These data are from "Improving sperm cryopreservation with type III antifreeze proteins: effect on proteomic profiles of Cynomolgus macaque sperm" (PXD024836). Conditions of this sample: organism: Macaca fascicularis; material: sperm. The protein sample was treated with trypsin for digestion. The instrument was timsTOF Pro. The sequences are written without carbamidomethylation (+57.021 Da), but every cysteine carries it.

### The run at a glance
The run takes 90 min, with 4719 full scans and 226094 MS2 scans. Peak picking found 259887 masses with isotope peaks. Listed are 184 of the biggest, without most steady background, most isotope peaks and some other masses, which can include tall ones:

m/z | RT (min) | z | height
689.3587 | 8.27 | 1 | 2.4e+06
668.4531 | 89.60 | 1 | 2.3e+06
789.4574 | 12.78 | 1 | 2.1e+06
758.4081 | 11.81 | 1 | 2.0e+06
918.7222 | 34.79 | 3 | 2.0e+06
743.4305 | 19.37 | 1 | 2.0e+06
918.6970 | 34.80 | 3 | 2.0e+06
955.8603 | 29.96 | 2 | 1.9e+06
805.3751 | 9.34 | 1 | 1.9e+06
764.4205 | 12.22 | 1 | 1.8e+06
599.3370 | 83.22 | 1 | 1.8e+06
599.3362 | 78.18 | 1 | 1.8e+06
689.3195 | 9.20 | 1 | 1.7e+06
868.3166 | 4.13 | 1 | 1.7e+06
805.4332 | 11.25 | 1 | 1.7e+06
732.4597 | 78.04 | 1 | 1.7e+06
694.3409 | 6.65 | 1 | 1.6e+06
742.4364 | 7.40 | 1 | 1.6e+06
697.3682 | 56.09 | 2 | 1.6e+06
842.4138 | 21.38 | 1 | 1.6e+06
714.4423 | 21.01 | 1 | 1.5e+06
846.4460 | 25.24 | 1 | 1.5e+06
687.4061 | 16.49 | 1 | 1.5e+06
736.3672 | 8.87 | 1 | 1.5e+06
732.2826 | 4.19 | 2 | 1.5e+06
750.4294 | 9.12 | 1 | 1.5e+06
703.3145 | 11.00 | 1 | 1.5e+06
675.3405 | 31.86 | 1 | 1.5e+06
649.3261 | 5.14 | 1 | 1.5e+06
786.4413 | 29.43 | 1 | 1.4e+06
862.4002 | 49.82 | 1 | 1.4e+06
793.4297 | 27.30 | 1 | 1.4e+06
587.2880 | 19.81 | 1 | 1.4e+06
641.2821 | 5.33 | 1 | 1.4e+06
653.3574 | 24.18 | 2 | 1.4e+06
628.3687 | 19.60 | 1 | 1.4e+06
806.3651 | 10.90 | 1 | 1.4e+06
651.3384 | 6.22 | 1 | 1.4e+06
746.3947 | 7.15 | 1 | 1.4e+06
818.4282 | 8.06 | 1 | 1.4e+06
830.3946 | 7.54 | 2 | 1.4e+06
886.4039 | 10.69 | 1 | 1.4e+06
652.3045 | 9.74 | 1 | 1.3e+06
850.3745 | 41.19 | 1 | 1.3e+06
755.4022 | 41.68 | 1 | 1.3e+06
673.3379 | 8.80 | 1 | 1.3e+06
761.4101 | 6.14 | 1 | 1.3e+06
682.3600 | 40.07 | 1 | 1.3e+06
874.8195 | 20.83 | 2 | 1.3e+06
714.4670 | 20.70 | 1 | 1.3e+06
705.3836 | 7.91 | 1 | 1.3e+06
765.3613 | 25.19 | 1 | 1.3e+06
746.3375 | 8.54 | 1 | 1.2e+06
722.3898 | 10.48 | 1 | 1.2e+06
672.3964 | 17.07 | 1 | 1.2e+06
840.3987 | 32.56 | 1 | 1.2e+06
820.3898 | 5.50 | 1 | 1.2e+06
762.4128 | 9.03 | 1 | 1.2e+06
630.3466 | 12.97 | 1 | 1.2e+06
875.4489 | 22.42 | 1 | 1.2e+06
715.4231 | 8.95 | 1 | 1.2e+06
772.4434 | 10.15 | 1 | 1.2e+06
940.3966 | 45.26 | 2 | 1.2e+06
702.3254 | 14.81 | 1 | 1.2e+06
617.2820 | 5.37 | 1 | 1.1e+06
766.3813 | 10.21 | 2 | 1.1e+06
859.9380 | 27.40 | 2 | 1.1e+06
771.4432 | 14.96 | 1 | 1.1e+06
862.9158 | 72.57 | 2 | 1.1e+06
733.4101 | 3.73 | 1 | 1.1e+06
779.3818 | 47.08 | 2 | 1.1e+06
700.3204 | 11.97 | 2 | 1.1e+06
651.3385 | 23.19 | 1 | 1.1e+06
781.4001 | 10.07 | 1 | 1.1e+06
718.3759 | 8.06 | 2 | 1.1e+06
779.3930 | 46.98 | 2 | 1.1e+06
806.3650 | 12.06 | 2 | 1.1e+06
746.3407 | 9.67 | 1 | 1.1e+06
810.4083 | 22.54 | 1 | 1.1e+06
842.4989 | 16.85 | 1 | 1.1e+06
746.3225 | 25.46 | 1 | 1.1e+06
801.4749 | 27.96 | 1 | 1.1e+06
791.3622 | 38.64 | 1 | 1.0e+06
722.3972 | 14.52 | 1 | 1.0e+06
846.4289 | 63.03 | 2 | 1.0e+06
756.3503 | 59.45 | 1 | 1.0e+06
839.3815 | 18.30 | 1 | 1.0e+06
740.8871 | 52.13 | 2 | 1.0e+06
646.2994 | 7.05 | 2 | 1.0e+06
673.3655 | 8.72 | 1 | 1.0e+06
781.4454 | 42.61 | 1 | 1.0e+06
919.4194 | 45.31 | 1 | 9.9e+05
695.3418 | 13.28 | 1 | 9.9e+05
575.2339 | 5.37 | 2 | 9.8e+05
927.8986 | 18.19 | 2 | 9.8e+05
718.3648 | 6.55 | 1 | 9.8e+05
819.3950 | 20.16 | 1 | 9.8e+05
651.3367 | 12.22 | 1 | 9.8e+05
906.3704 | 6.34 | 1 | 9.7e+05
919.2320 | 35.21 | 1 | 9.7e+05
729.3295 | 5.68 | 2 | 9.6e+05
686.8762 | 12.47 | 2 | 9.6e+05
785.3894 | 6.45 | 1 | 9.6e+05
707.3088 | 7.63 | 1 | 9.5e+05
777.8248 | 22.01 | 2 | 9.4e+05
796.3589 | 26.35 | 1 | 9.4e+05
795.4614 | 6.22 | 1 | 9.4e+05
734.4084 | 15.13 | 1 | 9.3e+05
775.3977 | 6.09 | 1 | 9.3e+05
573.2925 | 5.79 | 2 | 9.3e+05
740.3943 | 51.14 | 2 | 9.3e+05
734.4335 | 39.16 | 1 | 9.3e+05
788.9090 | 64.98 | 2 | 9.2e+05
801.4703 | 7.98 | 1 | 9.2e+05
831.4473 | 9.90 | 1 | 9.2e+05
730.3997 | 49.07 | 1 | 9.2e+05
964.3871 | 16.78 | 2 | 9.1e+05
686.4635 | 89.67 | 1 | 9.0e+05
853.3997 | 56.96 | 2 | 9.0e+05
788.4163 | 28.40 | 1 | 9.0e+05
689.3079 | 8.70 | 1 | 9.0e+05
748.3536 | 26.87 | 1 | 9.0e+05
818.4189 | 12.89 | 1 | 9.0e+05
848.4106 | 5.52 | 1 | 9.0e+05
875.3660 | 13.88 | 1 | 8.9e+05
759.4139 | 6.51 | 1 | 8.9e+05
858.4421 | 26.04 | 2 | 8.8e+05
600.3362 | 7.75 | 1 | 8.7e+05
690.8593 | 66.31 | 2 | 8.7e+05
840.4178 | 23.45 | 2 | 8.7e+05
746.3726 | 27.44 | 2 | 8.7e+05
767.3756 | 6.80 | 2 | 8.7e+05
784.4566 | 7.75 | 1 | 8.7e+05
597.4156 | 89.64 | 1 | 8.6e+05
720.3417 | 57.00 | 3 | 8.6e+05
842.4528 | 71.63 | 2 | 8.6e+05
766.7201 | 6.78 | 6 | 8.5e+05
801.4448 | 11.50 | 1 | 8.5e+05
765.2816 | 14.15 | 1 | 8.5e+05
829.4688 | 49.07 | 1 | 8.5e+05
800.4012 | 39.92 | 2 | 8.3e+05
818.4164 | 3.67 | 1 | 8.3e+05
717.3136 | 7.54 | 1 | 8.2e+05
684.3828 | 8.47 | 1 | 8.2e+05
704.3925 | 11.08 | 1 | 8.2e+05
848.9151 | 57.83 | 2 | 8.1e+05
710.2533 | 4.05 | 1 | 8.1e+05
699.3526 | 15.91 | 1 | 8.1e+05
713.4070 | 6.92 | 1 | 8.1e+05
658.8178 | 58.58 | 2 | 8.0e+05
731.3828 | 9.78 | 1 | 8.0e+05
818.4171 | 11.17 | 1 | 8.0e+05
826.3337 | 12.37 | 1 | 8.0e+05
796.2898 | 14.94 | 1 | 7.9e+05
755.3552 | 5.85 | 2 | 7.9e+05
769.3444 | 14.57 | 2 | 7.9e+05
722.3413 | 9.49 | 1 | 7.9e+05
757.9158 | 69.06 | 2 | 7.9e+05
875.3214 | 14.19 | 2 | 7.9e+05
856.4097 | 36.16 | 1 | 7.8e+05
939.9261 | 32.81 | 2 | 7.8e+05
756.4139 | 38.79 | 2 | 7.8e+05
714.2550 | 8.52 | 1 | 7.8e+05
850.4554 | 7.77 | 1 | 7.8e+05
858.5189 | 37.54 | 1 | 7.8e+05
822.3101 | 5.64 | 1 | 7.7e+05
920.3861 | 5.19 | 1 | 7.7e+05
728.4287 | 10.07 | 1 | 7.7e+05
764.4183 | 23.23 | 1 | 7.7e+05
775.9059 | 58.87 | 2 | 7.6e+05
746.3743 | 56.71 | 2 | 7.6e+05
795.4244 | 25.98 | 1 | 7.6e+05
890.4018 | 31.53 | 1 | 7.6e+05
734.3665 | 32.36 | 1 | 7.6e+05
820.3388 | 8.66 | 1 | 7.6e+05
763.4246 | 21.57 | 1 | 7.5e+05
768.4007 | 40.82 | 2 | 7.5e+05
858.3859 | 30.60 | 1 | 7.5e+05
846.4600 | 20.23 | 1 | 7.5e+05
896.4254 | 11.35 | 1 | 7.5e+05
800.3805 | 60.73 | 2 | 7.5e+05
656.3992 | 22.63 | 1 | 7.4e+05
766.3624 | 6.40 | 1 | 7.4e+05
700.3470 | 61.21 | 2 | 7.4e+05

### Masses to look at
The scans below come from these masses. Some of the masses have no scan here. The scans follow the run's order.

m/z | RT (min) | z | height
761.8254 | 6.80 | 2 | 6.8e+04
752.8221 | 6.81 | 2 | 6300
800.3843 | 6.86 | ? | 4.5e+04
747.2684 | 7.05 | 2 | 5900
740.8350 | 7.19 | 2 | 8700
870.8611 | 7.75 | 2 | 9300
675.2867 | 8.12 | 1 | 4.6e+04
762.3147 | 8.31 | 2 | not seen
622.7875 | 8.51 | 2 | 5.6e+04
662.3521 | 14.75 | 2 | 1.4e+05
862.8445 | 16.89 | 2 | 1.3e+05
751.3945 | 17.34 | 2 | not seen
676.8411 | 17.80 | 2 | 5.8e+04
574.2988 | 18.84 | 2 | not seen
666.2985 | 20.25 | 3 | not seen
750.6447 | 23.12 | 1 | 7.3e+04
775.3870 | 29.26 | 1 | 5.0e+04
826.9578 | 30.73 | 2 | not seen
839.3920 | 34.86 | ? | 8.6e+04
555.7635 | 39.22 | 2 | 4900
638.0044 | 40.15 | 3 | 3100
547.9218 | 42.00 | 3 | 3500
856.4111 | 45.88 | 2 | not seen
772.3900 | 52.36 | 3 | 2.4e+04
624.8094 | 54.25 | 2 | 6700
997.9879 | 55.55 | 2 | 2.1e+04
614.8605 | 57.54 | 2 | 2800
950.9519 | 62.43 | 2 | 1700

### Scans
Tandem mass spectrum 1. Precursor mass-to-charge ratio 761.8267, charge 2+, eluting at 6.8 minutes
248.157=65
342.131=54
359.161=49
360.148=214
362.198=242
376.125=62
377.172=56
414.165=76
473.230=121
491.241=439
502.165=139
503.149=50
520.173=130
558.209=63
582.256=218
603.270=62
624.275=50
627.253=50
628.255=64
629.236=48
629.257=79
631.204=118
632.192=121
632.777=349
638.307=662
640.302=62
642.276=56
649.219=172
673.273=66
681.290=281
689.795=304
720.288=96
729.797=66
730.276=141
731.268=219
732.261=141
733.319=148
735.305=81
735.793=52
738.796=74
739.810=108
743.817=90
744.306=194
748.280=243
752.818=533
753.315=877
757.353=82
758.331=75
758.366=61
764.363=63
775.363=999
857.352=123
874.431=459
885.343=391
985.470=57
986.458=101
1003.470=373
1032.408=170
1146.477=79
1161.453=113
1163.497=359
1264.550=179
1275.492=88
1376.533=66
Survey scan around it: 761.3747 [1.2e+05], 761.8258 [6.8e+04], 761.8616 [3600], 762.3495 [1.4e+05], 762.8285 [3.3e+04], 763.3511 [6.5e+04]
Assignments:
- 775.363: y6
- 753.315: precursor-NH3(2+)
- 638.307: y5
- 752.818: precursor-H2O(2+)
- 874.431: y7
- 491.241: y4
- 885.343: b8
- 1003.470: y8
- 1163.497: y9
- 632.777: y10(2+)
- 689.795: y11(2+)
- 681.290: y11-NH3(2+)
- 748.280: b7
- 362.198: y3
- 731.268: b7-NH3
- 582.256: y9(2+)
- 360.148: b4
- 1264.550: y10
- 649.219: b6
- 1032.408: b9
- 733.319: y12(2+)
- 730.276: b7-H2O
- 502.165: b5-H2O
- 520.173: b5
- 857.352: a8
- 473.230: y4-H2O
- 632.192: b6-NH3
- 631.204: b6-H2O
- 1161.453: b10
- 986.458: y8-NH3
- 720.288: a7
- 1275.492: b11
- 757.353: y6-H2O
- 1146.477: y9-NH3
- 758.331: y6-NH3
- 1376.533: b12
- 248.157: y2
- 376.125: int NTC
- 985.470: y8-H2O
- 342.131: b4-H2O
- 624.275: y10-NH3(2+)
- 503.149: b5-NH3
- 629.236: b11-H2O(2+)
Best match: GSNTCEVHFENTK
Certainty: almost certain, 99%

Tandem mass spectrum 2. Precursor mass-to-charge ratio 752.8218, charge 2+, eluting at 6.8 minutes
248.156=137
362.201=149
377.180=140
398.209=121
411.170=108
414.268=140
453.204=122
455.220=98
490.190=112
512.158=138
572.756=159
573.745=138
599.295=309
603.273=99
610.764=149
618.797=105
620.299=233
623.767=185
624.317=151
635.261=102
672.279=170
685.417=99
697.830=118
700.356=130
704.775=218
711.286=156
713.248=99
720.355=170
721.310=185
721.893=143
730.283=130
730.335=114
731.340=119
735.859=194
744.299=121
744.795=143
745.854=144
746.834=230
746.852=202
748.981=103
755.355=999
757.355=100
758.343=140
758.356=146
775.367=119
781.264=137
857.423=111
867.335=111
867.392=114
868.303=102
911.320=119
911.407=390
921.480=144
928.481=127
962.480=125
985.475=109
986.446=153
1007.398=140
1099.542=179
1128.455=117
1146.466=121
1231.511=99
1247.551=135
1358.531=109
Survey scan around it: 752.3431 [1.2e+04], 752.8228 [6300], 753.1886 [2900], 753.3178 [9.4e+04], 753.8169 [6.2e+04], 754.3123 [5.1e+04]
Assignments:
- 620.299: y5
- 623.767: y10(2+)
- 672.279: y11-NH3(2+)
- 362.201: y3
- 744.795: precursor-NH3(2+) 13C
- 248.156: y2
- 730.283: b7-H2O
- 744.299: precursor-NH3(2+)
- 867.335: b8-H2O
- 985.475: y8
- 1358.531: b12
- 757.355: y6
- 603.273: y5-NH3
- 455.220: y4-H2O
Best match: GSNTCEVHFE[Dehydrated]NTK
Certainty: about even, 40%
Other contenders: GSNTCE[Dehydrated]VHFENTK [less likely, 30%]; GSNT[Dehydrated]CEVHFENTK [less likely, 15%]
Same sequence; the site is what is uncertain.

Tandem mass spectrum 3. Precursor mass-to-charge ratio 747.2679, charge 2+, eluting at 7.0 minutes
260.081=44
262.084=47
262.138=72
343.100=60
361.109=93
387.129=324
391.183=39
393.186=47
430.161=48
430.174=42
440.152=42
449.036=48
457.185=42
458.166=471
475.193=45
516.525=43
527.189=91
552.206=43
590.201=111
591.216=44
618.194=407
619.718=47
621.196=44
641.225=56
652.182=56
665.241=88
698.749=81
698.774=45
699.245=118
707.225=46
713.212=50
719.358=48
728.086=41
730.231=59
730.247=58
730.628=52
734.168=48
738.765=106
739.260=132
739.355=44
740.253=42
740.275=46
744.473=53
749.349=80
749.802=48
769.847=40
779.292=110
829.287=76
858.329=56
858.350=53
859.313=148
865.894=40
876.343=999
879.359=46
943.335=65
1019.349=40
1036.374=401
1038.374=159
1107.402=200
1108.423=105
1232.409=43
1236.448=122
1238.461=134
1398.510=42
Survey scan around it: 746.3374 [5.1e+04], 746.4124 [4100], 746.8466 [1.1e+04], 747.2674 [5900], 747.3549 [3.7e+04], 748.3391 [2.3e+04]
Assignments:
- 876.343: y7
- 458.166: b4
- 618.194: b5
- 1036.374: y8
- 387.129: b3
- 1107.402: y9
- 859.313: y7-NH3
- 1236.448: y10
- 699.245: y11(2+) 13C
- 590.201: a5
- 779.292: y6
- 738.765: precursor-NH3(2+)
- 665.241: y5
- 698.749: y11(2+)
- 829.287: b7
- 262.138: y2
- 943.335: b8
- 858.329: y7-H2O
- 430.161: y7-NH3(2+)
- 1232.409: b10
- 430.174: a4
- 440.152: b4-H2O
- 1019.349: y8-NH3
- 391.183: y3
Best match: PCEACPNNCEDK
Certainty: almost certain, 99%

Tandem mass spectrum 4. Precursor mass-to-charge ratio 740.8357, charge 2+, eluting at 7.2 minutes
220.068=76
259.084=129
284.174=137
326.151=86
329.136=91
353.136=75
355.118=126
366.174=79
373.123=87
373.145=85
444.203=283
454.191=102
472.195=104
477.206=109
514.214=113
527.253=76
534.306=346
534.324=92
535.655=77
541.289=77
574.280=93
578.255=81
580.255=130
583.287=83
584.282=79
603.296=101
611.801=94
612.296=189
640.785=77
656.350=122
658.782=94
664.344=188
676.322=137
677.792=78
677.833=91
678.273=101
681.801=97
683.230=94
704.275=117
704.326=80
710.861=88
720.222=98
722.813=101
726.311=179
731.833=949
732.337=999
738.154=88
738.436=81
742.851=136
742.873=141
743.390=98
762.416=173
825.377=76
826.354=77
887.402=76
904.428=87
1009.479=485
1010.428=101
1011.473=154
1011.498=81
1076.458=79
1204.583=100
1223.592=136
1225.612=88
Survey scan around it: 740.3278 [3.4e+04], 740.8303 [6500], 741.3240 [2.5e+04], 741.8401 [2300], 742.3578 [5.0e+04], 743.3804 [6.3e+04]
Assignments:
- 732.337: precursor-NH3(2+)
- 731.833: precursor-H2O(2+)
- 1009.479: y8
- 444.203: a5
- 762.416: y6
- 284.174: y2
- 676.322: y12(2+)
- 355.118: b4-H2O
- 472.195: b5
- 454.191: b5-H2O
- 603.296: y11-NH3(2+)
- 1204.583: y11-H2O
- 658.782: b12-H2O(2+)
- 611.801: y11(2+)
- 574.280: y10-H2O(2+)
- 534.324: y4
- 904.428: y7-H2O
- 583.287: y10(2+)
- 366.174: int VEH
Best match: EEGGVSCVEHLHK
Certainty: almost certain, 99%

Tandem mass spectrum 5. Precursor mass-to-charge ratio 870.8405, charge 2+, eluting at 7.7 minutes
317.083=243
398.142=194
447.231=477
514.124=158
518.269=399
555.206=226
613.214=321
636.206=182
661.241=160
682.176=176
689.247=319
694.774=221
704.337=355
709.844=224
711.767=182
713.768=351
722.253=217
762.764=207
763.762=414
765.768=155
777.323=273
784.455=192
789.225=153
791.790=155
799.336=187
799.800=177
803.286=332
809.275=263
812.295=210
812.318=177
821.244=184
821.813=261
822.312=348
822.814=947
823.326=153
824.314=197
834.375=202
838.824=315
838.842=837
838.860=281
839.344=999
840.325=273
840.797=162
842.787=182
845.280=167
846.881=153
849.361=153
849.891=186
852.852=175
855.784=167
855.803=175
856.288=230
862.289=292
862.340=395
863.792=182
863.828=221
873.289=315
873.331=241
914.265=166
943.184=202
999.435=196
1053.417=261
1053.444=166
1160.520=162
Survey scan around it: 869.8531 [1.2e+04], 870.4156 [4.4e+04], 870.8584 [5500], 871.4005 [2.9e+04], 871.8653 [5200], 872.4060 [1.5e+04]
Assignments:
- 839.344: precursor-CH4SO(2+) 13C
- 838.842: precursor-CH4SO(2+)
- 447.231: y3
- 518.269: y4
- 862.340: precursor-NH3(2+)
- 704.337: y6
- 822.312: y14(2+)
- 803.286: b7
- 689.247: b6
- 873.289: b8-NH3
Best match: PSSCQENSM[Oxidation]ADAWNK
Certainty: about even, 55%

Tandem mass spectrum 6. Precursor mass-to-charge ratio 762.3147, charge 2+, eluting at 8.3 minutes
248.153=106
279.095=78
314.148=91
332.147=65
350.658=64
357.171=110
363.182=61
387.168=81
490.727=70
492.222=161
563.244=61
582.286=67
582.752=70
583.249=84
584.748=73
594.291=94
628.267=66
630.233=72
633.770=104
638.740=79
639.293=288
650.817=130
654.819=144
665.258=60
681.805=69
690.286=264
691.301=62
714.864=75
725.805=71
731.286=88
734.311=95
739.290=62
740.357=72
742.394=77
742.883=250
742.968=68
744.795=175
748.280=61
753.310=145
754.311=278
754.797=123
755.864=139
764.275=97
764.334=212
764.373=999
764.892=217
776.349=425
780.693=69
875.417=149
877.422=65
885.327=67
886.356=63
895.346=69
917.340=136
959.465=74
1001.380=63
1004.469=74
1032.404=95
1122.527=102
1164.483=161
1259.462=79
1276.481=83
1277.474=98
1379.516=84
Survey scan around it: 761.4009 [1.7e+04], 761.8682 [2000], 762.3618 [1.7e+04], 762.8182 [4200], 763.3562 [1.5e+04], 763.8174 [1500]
Relative to scan 1, this peptide measures about 0.98 Da heavier. Recurring here: scan 1's b7, b8, b9 and y2. Shifted by that mass: that scan's b11 to 1276.481, y3 to 363.182, y4 to 492.222, y5 to 639.293, y6 to 776.349.
Assignments:
- 776.349: y6
- 639.293: y5
- 690.286: y11(2+)
- 492.222: y4
- 1164.483: y9
- 875.417: y7
- 753.310: precursor-H2O(2+)
- 248.153: y2
- 1277.474: b11 13C
- 1032.404: b9
- 583.249: y9(2+) 13C
- 1276.481: b11
- 638.740: b11(2+)
- 1259.462: b11-NH3
- 1004.469: y8
- 630.233: b11-NH3(2+)
- 582.752: y9(2+)
- 885.327: b8
- 363.182: y3
- 748.280: b7
Best match: GSNTCEVHFEN[Deamidated]TK
Certainty: almost certain, 99%

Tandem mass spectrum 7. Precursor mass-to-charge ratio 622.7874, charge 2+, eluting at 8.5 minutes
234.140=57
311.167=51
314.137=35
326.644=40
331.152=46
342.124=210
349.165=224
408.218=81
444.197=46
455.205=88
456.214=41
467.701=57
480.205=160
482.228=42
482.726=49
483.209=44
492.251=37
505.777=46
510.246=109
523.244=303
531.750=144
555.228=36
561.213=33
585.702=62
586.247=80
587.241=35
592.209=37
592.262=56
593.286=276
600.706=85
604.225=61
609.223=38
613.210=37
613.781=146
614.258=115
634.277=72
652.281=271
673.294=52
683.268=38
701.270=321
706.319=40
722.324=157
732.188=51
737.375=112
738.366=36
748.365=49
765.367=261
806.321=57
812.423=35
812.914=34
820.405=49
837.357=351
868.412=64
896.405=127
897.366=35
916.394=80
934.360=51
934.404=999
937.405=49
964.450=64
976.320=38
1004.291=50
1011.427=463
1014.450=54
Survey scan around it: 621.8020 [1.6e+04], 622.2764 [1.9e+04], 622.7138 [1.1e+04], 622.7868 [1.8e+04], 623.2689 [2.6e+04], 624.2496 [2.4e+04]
Assignments:
- 934.404: y8
- 1011.427: b9
- 837.357: y7
- 701.270: int PDELMD
- 523.244: b5
- 593.286: y5
- 652.281: b6
- 765.367: b7
- 349.165: y3
- 342.124: int PDE
- 480.205: y4
- 722.324: y6
- 613.781: precursor-H2O(2+)
- 531.750: y9(2+)
- 896.405: b8
- 737.375: a7
- 455.205: int PDEL
- 408.218: b4
- 586.247: int PDELM
- 916.394: y8-H2O
- 634.277: b6-H2O
- 868.412: a8
- 234.140: y2
- 467.701: y8(2+)
- 311.167: b3
- 331.152: y3-H2O
- 326.644: b6(2+)
Best match: [Glu->pyro-Glu]-EAKPDELMDSK
Certainty: more likely than not, 75%

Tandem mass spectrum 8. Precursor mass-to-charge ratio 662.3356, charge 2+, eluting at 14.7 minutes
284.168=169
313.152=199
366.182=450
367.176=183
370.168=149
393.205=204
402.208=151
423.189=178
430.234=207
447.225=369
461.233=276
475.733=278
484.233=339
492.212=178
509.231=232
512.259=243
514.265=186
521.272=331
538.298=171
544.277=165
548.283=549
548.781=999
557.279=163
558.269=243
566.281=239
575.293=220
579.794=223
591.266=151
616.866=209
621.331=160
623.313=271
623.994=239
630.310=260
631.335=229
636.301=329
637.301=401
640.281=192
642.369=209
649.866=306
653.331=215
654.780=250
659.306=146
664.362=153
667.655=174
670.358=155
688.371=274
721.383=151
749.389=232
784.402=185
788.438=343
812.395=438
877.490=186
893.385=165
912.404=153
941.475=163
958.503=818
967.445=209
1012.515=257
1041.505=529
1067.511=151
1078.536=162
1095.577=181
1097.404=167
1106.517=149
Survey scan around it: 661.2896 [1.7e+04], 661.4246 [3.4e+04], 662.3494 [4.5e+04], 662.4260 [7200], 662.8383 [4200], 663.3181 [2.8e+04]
Assignments:
- 958.503: y8
- 548.283: y9(2+)
- 366.182: b3
- 447.225: y3
- 636.301: b6
- 688.371: y5
- 558.269: y4-NH3
- 749.389: b7
- 575.293: y4
- 653.331: precursor-H2O(2+)
- 1095.577: y9
- 423.189: b4
- 284.168: y2
- 557.279: y4-H2O
- 941.475: y8-NH3
- 1078.536: y9-NH3
Best match: DIHGNVLQYHK
Certainty: almost certain, 99%

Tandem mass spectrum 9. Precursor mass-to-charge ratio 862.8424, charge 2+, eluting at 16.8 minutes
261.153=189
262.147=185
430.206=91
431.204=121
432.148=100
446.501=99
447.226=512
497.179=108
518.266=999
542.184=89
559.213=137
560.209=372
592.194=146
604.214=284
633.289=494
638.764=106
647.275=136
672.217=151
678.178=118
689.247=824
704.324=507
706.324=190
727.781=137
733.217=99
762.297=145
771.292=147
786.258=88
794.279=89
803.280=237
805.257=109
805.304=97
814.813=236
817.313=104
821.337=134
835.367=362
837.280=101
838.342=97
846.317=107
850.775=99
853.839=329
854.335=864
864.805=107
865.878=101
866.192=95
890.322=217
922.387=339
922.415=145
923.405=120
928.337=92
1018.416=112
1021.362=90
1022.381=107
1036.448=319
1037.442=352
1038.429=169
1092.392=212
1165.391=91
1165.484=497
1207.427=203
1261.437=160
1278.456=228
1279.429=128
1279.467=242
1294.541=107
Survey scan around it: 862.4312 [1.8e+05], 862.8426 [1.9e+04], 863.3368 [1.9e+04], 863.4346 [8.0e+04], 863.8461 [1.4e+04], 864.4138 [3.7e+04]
Assignments:
- 518.266: y4
- 854.335: precursor-NH3(2+)
- 689.247: b6
- 447.226: y3
- 704.324: y6
- 1165.484: y10
- 633.289: y5
- 560.209: b5
- 835.367: y7
- 853.839: precursor-H2O(2+)
- 1036.448: y9
- 1279.467: b12 13C
- 803.280: b7
- 1278.456: b12
- 890.322: b8
- 1092.392: b10
- 1207.427: b11
- 261.153: y2
- 1261.437: b12-NH3
- 672.217: b6-NH3
- 762.297: y13-NH3(2+)
- 922.415: y8
- 647.275: y11(2+)
- 1018.416: y9-H2O
- 638.764: y11-NH3(2+)
- 432.148: b4
- 805.304: y14-H2O(2+)
- 430.206: y3-NH3
- 1021.362: b9
- 786.258: b7-NH3
Best match: PSSCQENSMADAWNK
Certainty: almost certain, 99%

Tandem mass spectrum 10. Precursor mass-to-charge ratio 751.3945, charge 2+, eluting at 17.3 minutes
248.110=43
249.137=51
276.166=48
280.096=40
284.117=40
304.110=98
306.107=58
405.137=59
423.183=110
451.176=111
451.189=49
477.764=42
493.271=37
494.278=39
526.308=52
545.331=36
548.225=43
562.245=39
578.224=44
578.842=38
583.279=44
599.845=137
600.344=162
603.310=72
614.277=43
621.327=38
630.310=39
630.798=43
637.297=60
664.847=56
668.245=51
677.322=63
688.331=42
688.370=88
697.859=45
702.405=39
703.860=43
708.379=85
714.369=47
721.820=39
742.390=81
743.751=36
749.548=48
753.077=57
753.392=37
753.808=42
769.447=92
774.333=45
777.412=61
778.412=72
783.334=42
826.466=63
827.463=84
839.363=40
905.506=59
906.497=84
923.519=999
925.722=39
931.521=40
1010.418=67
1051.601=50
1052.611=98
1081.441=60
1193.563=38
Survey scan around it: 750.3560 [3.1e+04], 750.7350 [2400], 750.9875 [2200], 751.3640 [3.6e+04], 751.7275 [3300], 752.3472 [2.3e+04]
Assignments:
- 923.519: y9
- 600.344: y11(2+) 13C
- 599.845: y11(2+)
- 451.176: b4
- 423.183: a4
- 304.110: b3
- 769.447: y7
- 906.497: y9-NH3
- 742.390: precursor-H2O(2+)
- 826.466: y8
- 526.308: y10(2+)
- 1051.601: y10
- 562.245: b5-NH3
- 621.327: int PGPQLQ
- 493.271: int PGPQL
Best match: STDFKPGPQLQGVK
Certainty: highly likely, 90%

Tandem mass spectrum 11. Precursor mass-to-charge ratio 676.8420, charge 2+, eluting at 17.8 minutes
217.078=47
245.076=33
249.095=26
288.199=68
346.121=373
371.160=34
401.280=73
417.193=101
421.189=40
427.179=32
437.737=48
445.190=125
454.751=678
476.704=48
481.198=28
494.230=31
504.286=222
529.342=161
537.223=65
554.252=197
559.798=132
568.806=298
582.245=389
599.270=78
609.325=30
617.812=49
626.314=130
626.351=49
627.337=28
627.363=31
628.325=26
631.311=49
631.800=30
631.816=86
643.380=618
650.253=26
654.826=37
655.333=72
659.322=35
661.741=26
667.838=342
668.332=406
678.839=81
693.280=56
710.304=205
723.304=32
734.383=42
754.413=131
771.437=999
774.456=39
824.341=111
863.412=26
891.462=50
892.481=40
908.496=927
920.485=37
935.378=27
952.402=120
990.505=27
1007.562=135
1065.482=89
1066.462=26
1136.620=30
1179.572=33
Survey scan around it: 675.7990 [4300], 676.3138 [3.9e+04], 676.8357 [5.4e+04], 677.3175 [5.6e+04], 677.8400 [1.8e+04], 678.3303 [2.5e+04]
Assignments:
- 771.437: y6
- 908.496: y7
- 454.751: y7(2+)
- 643.380: y5
- 668.332: precursor-NH3(2+)
- 582.245: b5
- 346.121: b3
- 667.838: precursor-H2O(2+)
- 568.806: y9(2+)
- 504.286: y8(2+)
- 710.304: b6
- 554.252: a5
- 529.342: y4
- 1007.562: y8
- 559.798: y9-H2O(2+)
- 754.413: y6-NH3
- 626.314: y10(2+)
- 445.190: b4
- 952.402: b8
- 824.341: b7
- 417.193: a4
- 1065.482: b9
- 401.280: y3
- 288.199: y2
- 693.280: b6-NH3
- 891.462: y7-NH3
- 617.812: y10-NH3(2+)
- 626.351: y5-NH3
- 476.704: b8(2+)
- 217.078: b2
- 371.160: int QNQ
- 245.076: int DE
- 427.179: b4-H2O
- 494.230: int EVHQ
- 481.198: int DEVH
- 935.378: b8-NH3
Best match: TDEVHQNQILR
Certainty: almost certain, 99%

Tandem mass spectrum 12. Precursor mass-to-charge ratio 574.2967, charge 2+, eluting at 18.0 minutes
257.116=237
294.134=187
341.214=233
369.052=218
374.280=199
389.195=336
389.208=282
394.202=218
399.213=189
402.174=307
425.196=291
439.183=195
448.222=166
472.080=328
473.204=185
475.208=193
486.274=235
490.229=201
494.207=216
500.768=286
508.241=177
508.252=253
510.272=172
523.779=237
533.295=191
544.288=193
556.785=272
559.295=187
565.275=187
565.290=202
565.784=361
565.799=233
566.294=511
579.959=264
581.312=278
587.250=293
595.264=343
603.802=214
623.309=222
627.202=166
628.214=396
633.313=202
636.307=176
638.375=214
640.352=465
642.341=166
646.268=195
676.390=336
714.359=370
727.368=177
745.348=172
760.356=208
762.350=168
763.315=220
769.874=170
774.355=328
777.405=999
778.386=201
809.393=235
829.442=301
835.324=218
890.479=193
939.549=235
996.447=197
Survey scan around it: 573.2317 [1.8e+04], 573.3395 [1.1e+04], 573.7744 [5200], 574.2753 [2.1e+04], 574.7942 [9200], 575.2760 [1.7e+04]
Assignments:
- 777.405: y6
- 640.352: y5
- 565.784: precursor-NH3(2+)
- 500.768: y8-H2O(2+)
- 389.208: y6(2+)
- 508.252: b4
- 565.290: precursor-H2O(2+)
- 890.479: y7
- 399.213: y3
- 636.307: b5
Best match: EQLHQLHSR
Certainty: highly likely, 95%

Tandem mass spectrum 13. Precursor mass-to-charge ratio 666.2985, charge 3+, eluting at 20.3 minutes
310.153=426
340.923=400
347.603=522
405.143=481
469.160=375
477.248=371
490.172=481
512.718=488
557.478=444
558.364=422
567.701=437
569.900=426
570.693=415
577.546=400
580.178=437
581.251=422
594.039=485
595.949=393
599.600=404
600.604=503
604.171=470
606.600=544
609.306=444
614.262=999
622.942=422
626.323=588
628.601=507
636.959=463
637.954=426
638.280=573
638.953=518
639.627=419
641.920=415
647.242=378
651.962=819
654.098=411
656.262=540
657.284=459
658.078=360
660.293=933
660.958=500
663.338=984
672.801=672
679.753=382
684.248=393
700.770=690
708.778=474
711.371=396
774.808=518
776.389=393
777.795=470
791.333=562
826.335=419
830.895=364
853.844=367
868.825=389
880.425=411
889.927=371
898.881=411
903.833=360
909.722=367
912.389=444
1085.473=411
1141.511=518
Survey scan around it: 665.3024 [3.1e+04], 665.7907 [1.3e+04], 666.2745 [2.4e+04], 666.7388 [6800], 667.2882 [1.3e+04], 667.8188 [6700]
Assignments: no assignments
Best match: none found

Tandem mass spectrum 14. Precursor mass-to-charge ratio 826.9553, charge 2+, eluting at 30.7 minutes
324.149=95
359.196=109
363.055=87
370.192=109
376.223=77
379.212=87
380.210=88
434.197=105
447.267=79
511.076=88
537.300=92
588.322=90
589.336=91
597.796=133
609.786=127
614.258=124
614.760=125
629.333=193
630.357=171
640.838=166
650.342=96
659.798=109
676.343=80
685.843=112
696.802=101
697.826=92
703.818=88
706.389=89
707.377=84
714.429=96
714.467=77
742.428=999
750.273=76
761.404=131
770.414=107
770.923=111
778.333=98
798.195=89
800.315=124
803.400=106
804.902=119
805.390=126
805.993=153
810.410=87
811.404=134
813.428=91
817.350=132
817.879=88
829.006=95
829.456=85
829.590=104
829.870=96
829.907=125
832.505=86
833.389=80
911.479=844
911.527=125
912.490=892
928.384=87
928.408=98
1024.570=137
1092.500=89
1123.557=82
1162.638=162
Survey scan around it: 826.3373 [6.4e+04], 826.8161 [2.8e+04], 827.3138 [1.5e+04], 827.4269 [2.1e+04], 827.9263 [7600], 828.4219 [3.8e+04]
Assignments:
- 742.428: b6
- 912.490: y8 13C
- 911.479: y8
- 640.838: y11-H2O(2+)
- 1024.570: y9
- 761.404: y13-H2O(2+)
- 770.414: y13(2+)
- 714.429: a6
- 324.149: int PPE
- 588.322: b10-H2O(2+)
- 706.389: y12(2+)
Best match: LQLHHLPPEQLATR
Certainty: about even, 55%

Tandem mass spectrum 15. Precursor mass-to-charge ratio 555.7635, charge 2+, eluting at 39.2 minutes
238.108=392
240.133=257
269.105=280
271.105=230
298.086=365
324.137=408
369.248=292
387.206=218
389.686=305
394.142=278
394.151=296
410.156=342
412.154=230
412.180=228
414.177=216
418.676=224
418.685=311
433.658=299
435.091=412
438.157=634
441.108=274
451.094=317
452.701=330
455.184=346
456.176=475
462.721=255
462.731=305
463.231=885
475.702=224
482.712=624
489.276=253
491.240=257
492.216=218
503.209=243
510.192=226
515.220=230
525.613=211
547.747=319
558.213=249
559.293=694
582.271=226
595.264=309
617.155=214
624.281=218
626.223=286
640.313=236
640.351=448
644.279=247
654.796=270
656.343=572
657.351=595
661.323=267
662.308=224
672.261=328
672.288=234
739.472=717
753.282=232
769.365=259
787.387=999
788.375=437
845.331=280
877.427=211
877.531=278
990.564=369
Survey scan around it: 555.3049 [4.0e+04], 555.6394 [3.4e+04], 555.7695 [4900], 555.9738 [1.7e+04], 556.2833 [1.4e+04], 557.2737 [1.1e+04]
Assignments:
- 787.387: y6
- 559.293: y4
- 482.712: b7(2+)
- 656.343: y5
- 324.137: b2
- 455.184: b3
- 418.685: b6(2+)
- 462.731: y7(2+)
Best match: WHMPHFQK
Certainty: almost certain, 99%

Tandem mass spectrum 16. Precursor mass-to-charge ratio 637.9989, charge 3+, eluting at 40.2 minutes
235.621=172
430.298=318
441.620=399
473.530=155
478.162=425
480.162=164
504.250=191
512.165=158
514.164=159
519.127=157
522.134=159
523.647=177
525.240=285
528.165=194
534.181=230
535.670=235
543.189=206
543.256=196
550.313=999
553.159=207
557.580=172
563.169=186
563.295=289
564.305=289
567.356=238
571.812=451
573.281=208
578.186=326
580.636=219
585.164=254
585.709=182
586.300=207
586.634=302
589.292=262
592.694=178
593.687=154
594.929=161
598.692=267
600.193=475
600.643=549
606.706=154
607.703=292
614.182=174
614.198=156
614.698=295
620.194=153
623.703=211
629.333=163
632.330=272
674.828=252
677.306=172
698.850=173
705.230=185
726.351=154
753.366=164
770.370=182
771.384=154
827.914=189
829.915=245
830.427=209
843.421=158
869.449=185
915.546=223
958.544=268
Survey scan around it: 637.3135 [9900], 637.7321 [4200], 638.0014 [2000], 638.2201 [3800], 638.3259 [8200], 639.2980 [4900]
Assignments:
- 571.812: y10(2+)
- 430.298: y4
- 563.295: y10-NH3(2+)
- 632.330: precursor-NH3(3+)
- 958.544: y8
- 567.356: y5
- 770.370: b7
Best match: IPASWTNPSGK[Carbamyl]YHIGIK
Certainty: less likely, 30%

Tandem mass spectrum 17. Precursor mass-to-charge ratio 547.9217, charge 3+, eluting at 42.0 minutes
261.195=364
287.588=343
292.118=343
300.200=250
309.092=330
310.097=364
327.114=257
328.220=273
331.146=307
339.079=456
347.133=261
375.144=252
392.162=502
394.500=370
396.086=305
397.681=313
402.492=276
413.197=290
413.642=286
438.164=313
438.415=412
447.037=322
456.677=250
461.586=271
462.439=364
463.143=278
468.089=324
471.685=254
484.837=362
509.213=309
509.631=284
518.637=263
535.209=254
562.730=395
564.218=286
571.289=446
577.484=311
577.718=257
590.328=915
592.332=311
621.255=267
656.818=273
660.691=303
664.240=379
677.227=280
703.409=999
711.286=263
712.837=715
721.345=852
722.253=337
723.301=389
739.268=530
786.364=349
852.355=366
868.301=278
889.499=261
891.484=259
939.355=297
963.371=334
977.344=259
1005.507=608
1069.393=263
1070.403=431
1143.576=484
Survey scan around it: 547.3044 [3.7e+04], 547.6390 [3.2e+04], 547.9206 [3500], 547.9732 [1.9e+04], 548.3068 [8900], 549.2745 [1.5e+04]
Assignments:
- 703.409: y6
- 590.328: y5
- 721.345: y12(2+)
- 712.837: y12-NH3(2+)
- 571.289: y9(2+)
- 939.355: b8
- 656.818: y11(2+)
- 889.499: y7
Best match: AEEGNHDWICGILK
Certainty: highly likely, 90%

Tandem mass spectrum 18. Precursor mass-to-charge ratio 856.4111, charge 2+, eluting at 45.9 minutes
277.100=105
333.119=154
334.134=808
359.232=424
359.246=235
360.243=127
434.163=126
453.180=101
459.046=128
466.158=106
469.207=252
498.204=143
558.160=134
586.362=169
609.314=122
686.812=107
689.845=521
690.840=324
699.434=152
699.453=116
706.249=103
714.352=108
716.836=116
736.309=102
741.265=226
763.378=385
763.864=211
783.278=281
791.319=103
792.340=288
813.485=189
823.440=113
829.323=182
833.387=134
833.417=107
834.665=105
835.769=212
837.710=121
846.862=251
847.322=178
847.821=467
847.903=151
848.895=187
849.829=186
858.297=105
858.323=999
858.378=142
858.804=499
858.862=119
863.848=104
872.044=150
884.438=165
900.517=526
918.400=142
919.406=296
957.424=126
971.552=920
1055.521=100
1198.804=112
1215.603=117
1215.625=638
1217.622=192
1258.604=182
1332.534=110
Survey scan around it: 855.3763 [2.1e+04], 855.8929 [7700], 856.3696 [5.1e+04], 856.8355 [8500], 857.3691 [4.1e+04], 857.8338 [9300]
Assignments:
- 971.552: y9
- 334.134: b3
- 1215.625: y11
- 900.517: y8
- 689.845: y12(2+)
- 763.378: y13(2+)
- 741.265: b6
- 813.485: y7
- 586.362: y5
- 847.903: precursor-NH3(2+)
Best match: GEFYN[Deamidated]EASNLQVAIR
Certainty: highly likely, 95%

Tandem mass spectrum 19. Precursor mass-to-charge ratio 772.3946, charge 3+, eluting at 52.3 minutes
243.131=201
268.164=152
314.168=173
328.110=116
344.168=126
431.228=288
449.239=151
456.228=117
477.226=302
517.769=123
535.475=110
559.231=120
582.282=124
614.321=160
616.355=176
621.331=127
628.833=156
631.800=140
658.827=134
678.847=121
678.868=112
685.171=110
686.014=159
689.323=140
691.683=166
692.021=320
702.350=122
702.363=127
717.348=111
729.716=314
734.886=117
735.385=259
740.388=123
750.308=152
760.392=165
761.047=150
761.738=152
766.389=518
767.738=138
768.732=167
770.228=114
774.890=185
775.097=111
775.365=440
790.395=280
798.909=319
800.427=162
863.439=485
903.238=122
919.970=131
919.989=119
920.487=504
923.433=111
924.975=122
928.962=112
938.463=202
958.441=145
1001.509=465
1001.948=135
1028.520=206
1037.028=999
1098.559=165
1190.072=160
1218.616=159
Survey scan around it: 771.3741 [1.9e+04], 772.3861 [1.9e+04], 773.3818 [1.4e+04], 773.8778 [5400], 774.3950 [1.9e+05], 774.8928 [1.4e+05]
Assignments:
- 1037.028: y17(2+)
- 766.389: precursor-H2O(3+)
- 863.439: y14(2+)
- 1001.509: y16(2+)
- 692.021: y17(3+) 13C
- 798.909: y13(2+)
- 477.226: b4
- 790.395: y13-NH3(2+)
- 1028.520: y17-NH3(2+)
- 243.131: b2
- 314.168: b3
- 691.683: y17(3+)
- 1218.616: y10
- 919.989: y15(2+)
- 734.886: y12(2+)
Best match: ELAYLEQLHGQHEAWLLHK
Certainty: about even, 60%
Other contenders: ELAYLEQLHGQHEAWLIHK [less likely, 25%]
These differ only by I and L, which have the same mass.

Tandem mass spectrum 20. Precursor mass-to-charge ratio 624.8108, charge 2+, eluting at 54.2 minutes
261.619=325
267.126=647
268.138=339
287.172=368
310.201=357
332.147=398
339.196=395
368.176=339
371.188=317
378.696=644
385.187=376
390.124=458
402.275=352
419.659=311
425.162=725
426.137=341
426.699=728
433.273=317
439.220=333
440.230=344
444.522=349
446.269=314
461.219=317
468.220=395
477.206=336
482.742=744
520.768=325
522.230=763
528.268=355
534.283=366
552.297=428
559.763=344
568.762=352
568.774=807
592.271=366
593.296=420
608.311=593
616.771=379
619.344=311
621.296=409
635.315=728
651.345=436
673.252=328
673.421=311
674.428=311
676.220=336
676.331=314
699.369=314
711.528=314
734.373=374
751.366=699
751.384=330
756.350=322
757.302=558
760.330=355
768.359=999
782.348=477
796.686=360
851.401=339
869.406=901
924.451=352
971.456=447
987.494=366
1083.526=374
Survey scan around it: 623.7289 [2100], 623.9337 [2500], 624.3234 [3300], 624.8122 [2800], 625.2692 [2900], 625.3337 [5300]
Assignments:
- 482.742: b9-H2O(2+)
- 635.315: b6
- 267.126: y2
- 734.373: b7
- 1083.526: b10
- 368.176: y3
- 751.384: y6
Best match: IPDATHVFTTF
Certainty: about even, 60%

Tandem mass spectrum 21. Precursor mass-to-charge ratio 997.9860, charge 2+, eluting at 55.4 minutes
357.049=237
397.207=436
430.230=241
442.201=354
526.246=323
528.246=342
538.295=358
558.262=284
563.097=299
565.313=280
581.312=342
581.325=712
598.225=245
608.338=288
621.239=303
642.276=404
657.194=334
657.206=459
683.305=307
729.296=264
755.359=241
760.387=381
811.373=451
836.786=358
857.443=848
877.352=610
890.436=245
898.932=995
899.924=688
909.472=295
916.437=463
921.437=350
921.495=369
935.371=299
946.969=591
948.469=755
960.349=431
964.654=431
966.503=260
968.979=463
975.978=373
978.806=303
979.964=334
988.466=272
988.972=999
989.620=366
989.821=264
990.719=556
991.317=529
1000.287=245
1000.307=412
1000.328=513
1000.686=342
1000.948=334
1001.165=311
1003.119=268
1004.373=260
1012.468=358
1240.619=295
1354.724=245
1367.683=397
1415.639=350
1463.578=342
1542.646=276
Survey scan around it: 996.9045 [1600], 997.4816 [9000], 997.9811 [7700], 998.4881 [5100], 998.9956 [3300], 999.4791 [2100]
Assignments:
- 988.972: precursor-H2O(2+)
- 898.932: y15(2+)
- 581.325: b6
- 397.207: b4
- 526.246: y4
- 966.503: b9-H2O
Best match: TPPTLAQFQEQIDSYEK
Certainty: more likely than not, 75%
Other contenders: TPPTLAQFQQQIDSYEK via the M+1 peak [less likely, 15%]
Different peptides fit this precursor.

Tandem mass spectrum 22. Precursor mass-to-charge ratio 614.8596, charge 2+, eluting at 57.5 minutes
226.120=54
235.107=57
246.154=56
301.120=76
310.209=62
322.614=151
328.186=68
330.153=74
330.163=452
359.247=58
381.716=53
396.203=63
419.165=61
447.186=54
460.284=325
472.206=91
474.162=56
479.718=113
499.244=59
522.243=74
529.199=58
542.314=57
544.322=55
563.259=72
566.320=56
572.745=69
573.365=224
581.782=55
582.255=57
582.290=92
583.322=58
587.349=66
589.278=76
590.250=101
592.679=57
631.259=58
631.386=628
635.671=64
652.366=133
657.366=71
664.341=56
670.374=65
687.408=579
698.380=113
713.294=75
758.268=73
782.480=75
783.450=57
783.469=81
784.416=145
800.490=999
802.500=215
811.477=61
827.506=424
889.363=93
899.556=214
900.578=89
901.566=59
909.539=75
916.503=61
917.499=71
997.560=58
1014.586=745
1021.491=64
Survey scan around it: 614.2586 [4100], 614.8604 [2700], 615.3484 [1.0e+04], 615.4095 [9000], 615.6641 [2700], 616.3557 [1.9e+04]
Assignments:
- 800.490: y7
- 1014.586: y9
- 687.408: y6
- 330.163: b3
- 460.284: y4
- 573.365: y5
- 899.556: y8
- 783.469: y7-NH3
- 782.480: y7-H2O
- 328.186: int LDV
- 997.560: y9-NH3
- 542.314: b5
- 246.154: y2
Best match: TLDVLNITIAR
Certainty: almost certain, 99%

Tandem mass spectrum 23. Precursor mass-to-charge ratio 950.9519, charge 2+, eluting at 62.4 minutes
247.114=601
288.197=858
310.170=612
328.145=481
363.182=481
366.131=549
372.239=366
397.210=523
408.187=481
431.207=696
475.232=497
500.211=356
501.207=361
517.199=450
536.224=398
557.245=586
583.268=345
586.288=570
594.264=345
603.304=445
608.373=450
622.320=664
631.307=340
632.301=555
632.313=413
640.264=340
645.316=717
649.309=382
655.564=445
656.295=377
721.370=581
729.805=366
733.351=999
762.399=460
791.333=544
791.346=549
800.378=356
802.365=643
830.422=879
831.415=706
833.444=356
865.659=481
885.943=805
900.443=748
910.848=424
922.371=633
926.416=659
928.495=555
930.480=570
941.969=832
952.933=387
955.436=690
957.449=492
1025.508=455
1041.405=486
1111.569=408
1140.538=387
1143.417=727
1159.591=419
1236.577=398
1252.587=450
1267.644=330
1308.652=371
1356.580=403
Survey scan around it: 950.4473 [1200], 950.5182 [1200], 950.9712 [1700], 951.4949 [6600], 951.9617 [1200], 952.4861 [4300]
Assignments:
- 941.969: precursor-H2O(2+)
- 831.415: b8-H2O
- 310.170: y2
- 930.480: b9-H2O
- 397.210: y3
- 762.399: b7
- 1252.587: y11
- 536.224: b5
- 649.309: b6
- 583.268: y5
- 631.307: b6-H2O
Best match: DFVSSILSVQNQGESYK
Certainty: highly likely, 90%

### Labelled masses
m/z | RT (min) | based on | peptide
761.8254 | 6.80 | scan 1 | GSNTCEVHFENTK
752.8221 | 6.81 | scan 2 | GSNTCEVHFE[Dehydrated]NTK (only a guess)
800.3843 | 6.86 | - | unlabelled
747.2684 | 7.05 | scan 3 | PCEACPNNCEDK
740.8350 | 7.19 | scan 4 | EEGGVSCVEHLHK
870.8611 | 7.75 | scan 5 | PSSCQENSM[Oxidation]ADAWNK (uncertain)
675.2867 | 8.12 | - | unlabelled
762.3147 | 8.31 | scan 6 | GSNTCEVHFEN[Deamidated]TK
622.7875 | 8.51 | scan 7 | [Glu->pyro-Glu]-EAKPDELMDSK (uncertain)
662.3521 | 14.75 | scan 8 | DIHGNVLQYHK
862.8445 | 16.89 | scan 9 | PSSCQENSMADAWNK
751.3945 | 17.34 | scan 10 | STDFKPGPQLQGVK
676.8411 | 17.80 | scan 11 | TDEVHQNQILR
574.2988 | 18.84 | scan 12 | EQLHQLHSR
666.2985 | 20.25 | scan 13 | unlabelled
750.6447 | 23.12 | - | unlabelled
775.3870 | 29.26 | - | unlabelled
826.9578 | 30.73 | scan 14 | LQLHHLPPEQLATR (uncertain)
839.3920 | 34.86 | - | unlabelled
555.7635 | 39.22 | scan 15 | WHMPHFQK
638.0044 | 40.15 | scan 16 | IPASWTNPSGK[Carbamyl]YHIGIK (only a guess)
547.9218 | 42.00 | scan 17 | AEEGNHDWICGILK
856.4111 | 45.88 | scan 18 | GEFYN[Deamidated]EASNLQVAIR
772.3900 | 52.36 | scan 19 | ELAYLEQLHGQHEAWLLHK (I or L uncertain)
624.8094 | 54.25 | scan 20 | IPDATHVFTTF (uncertain)
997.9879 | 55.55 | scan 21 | TPPTLAQFQEQIDSYEK (uncertain)
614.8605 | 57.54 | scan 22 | TLDVLNITIAR
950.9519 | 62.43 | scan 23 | DFVSSILSVQNQGESYK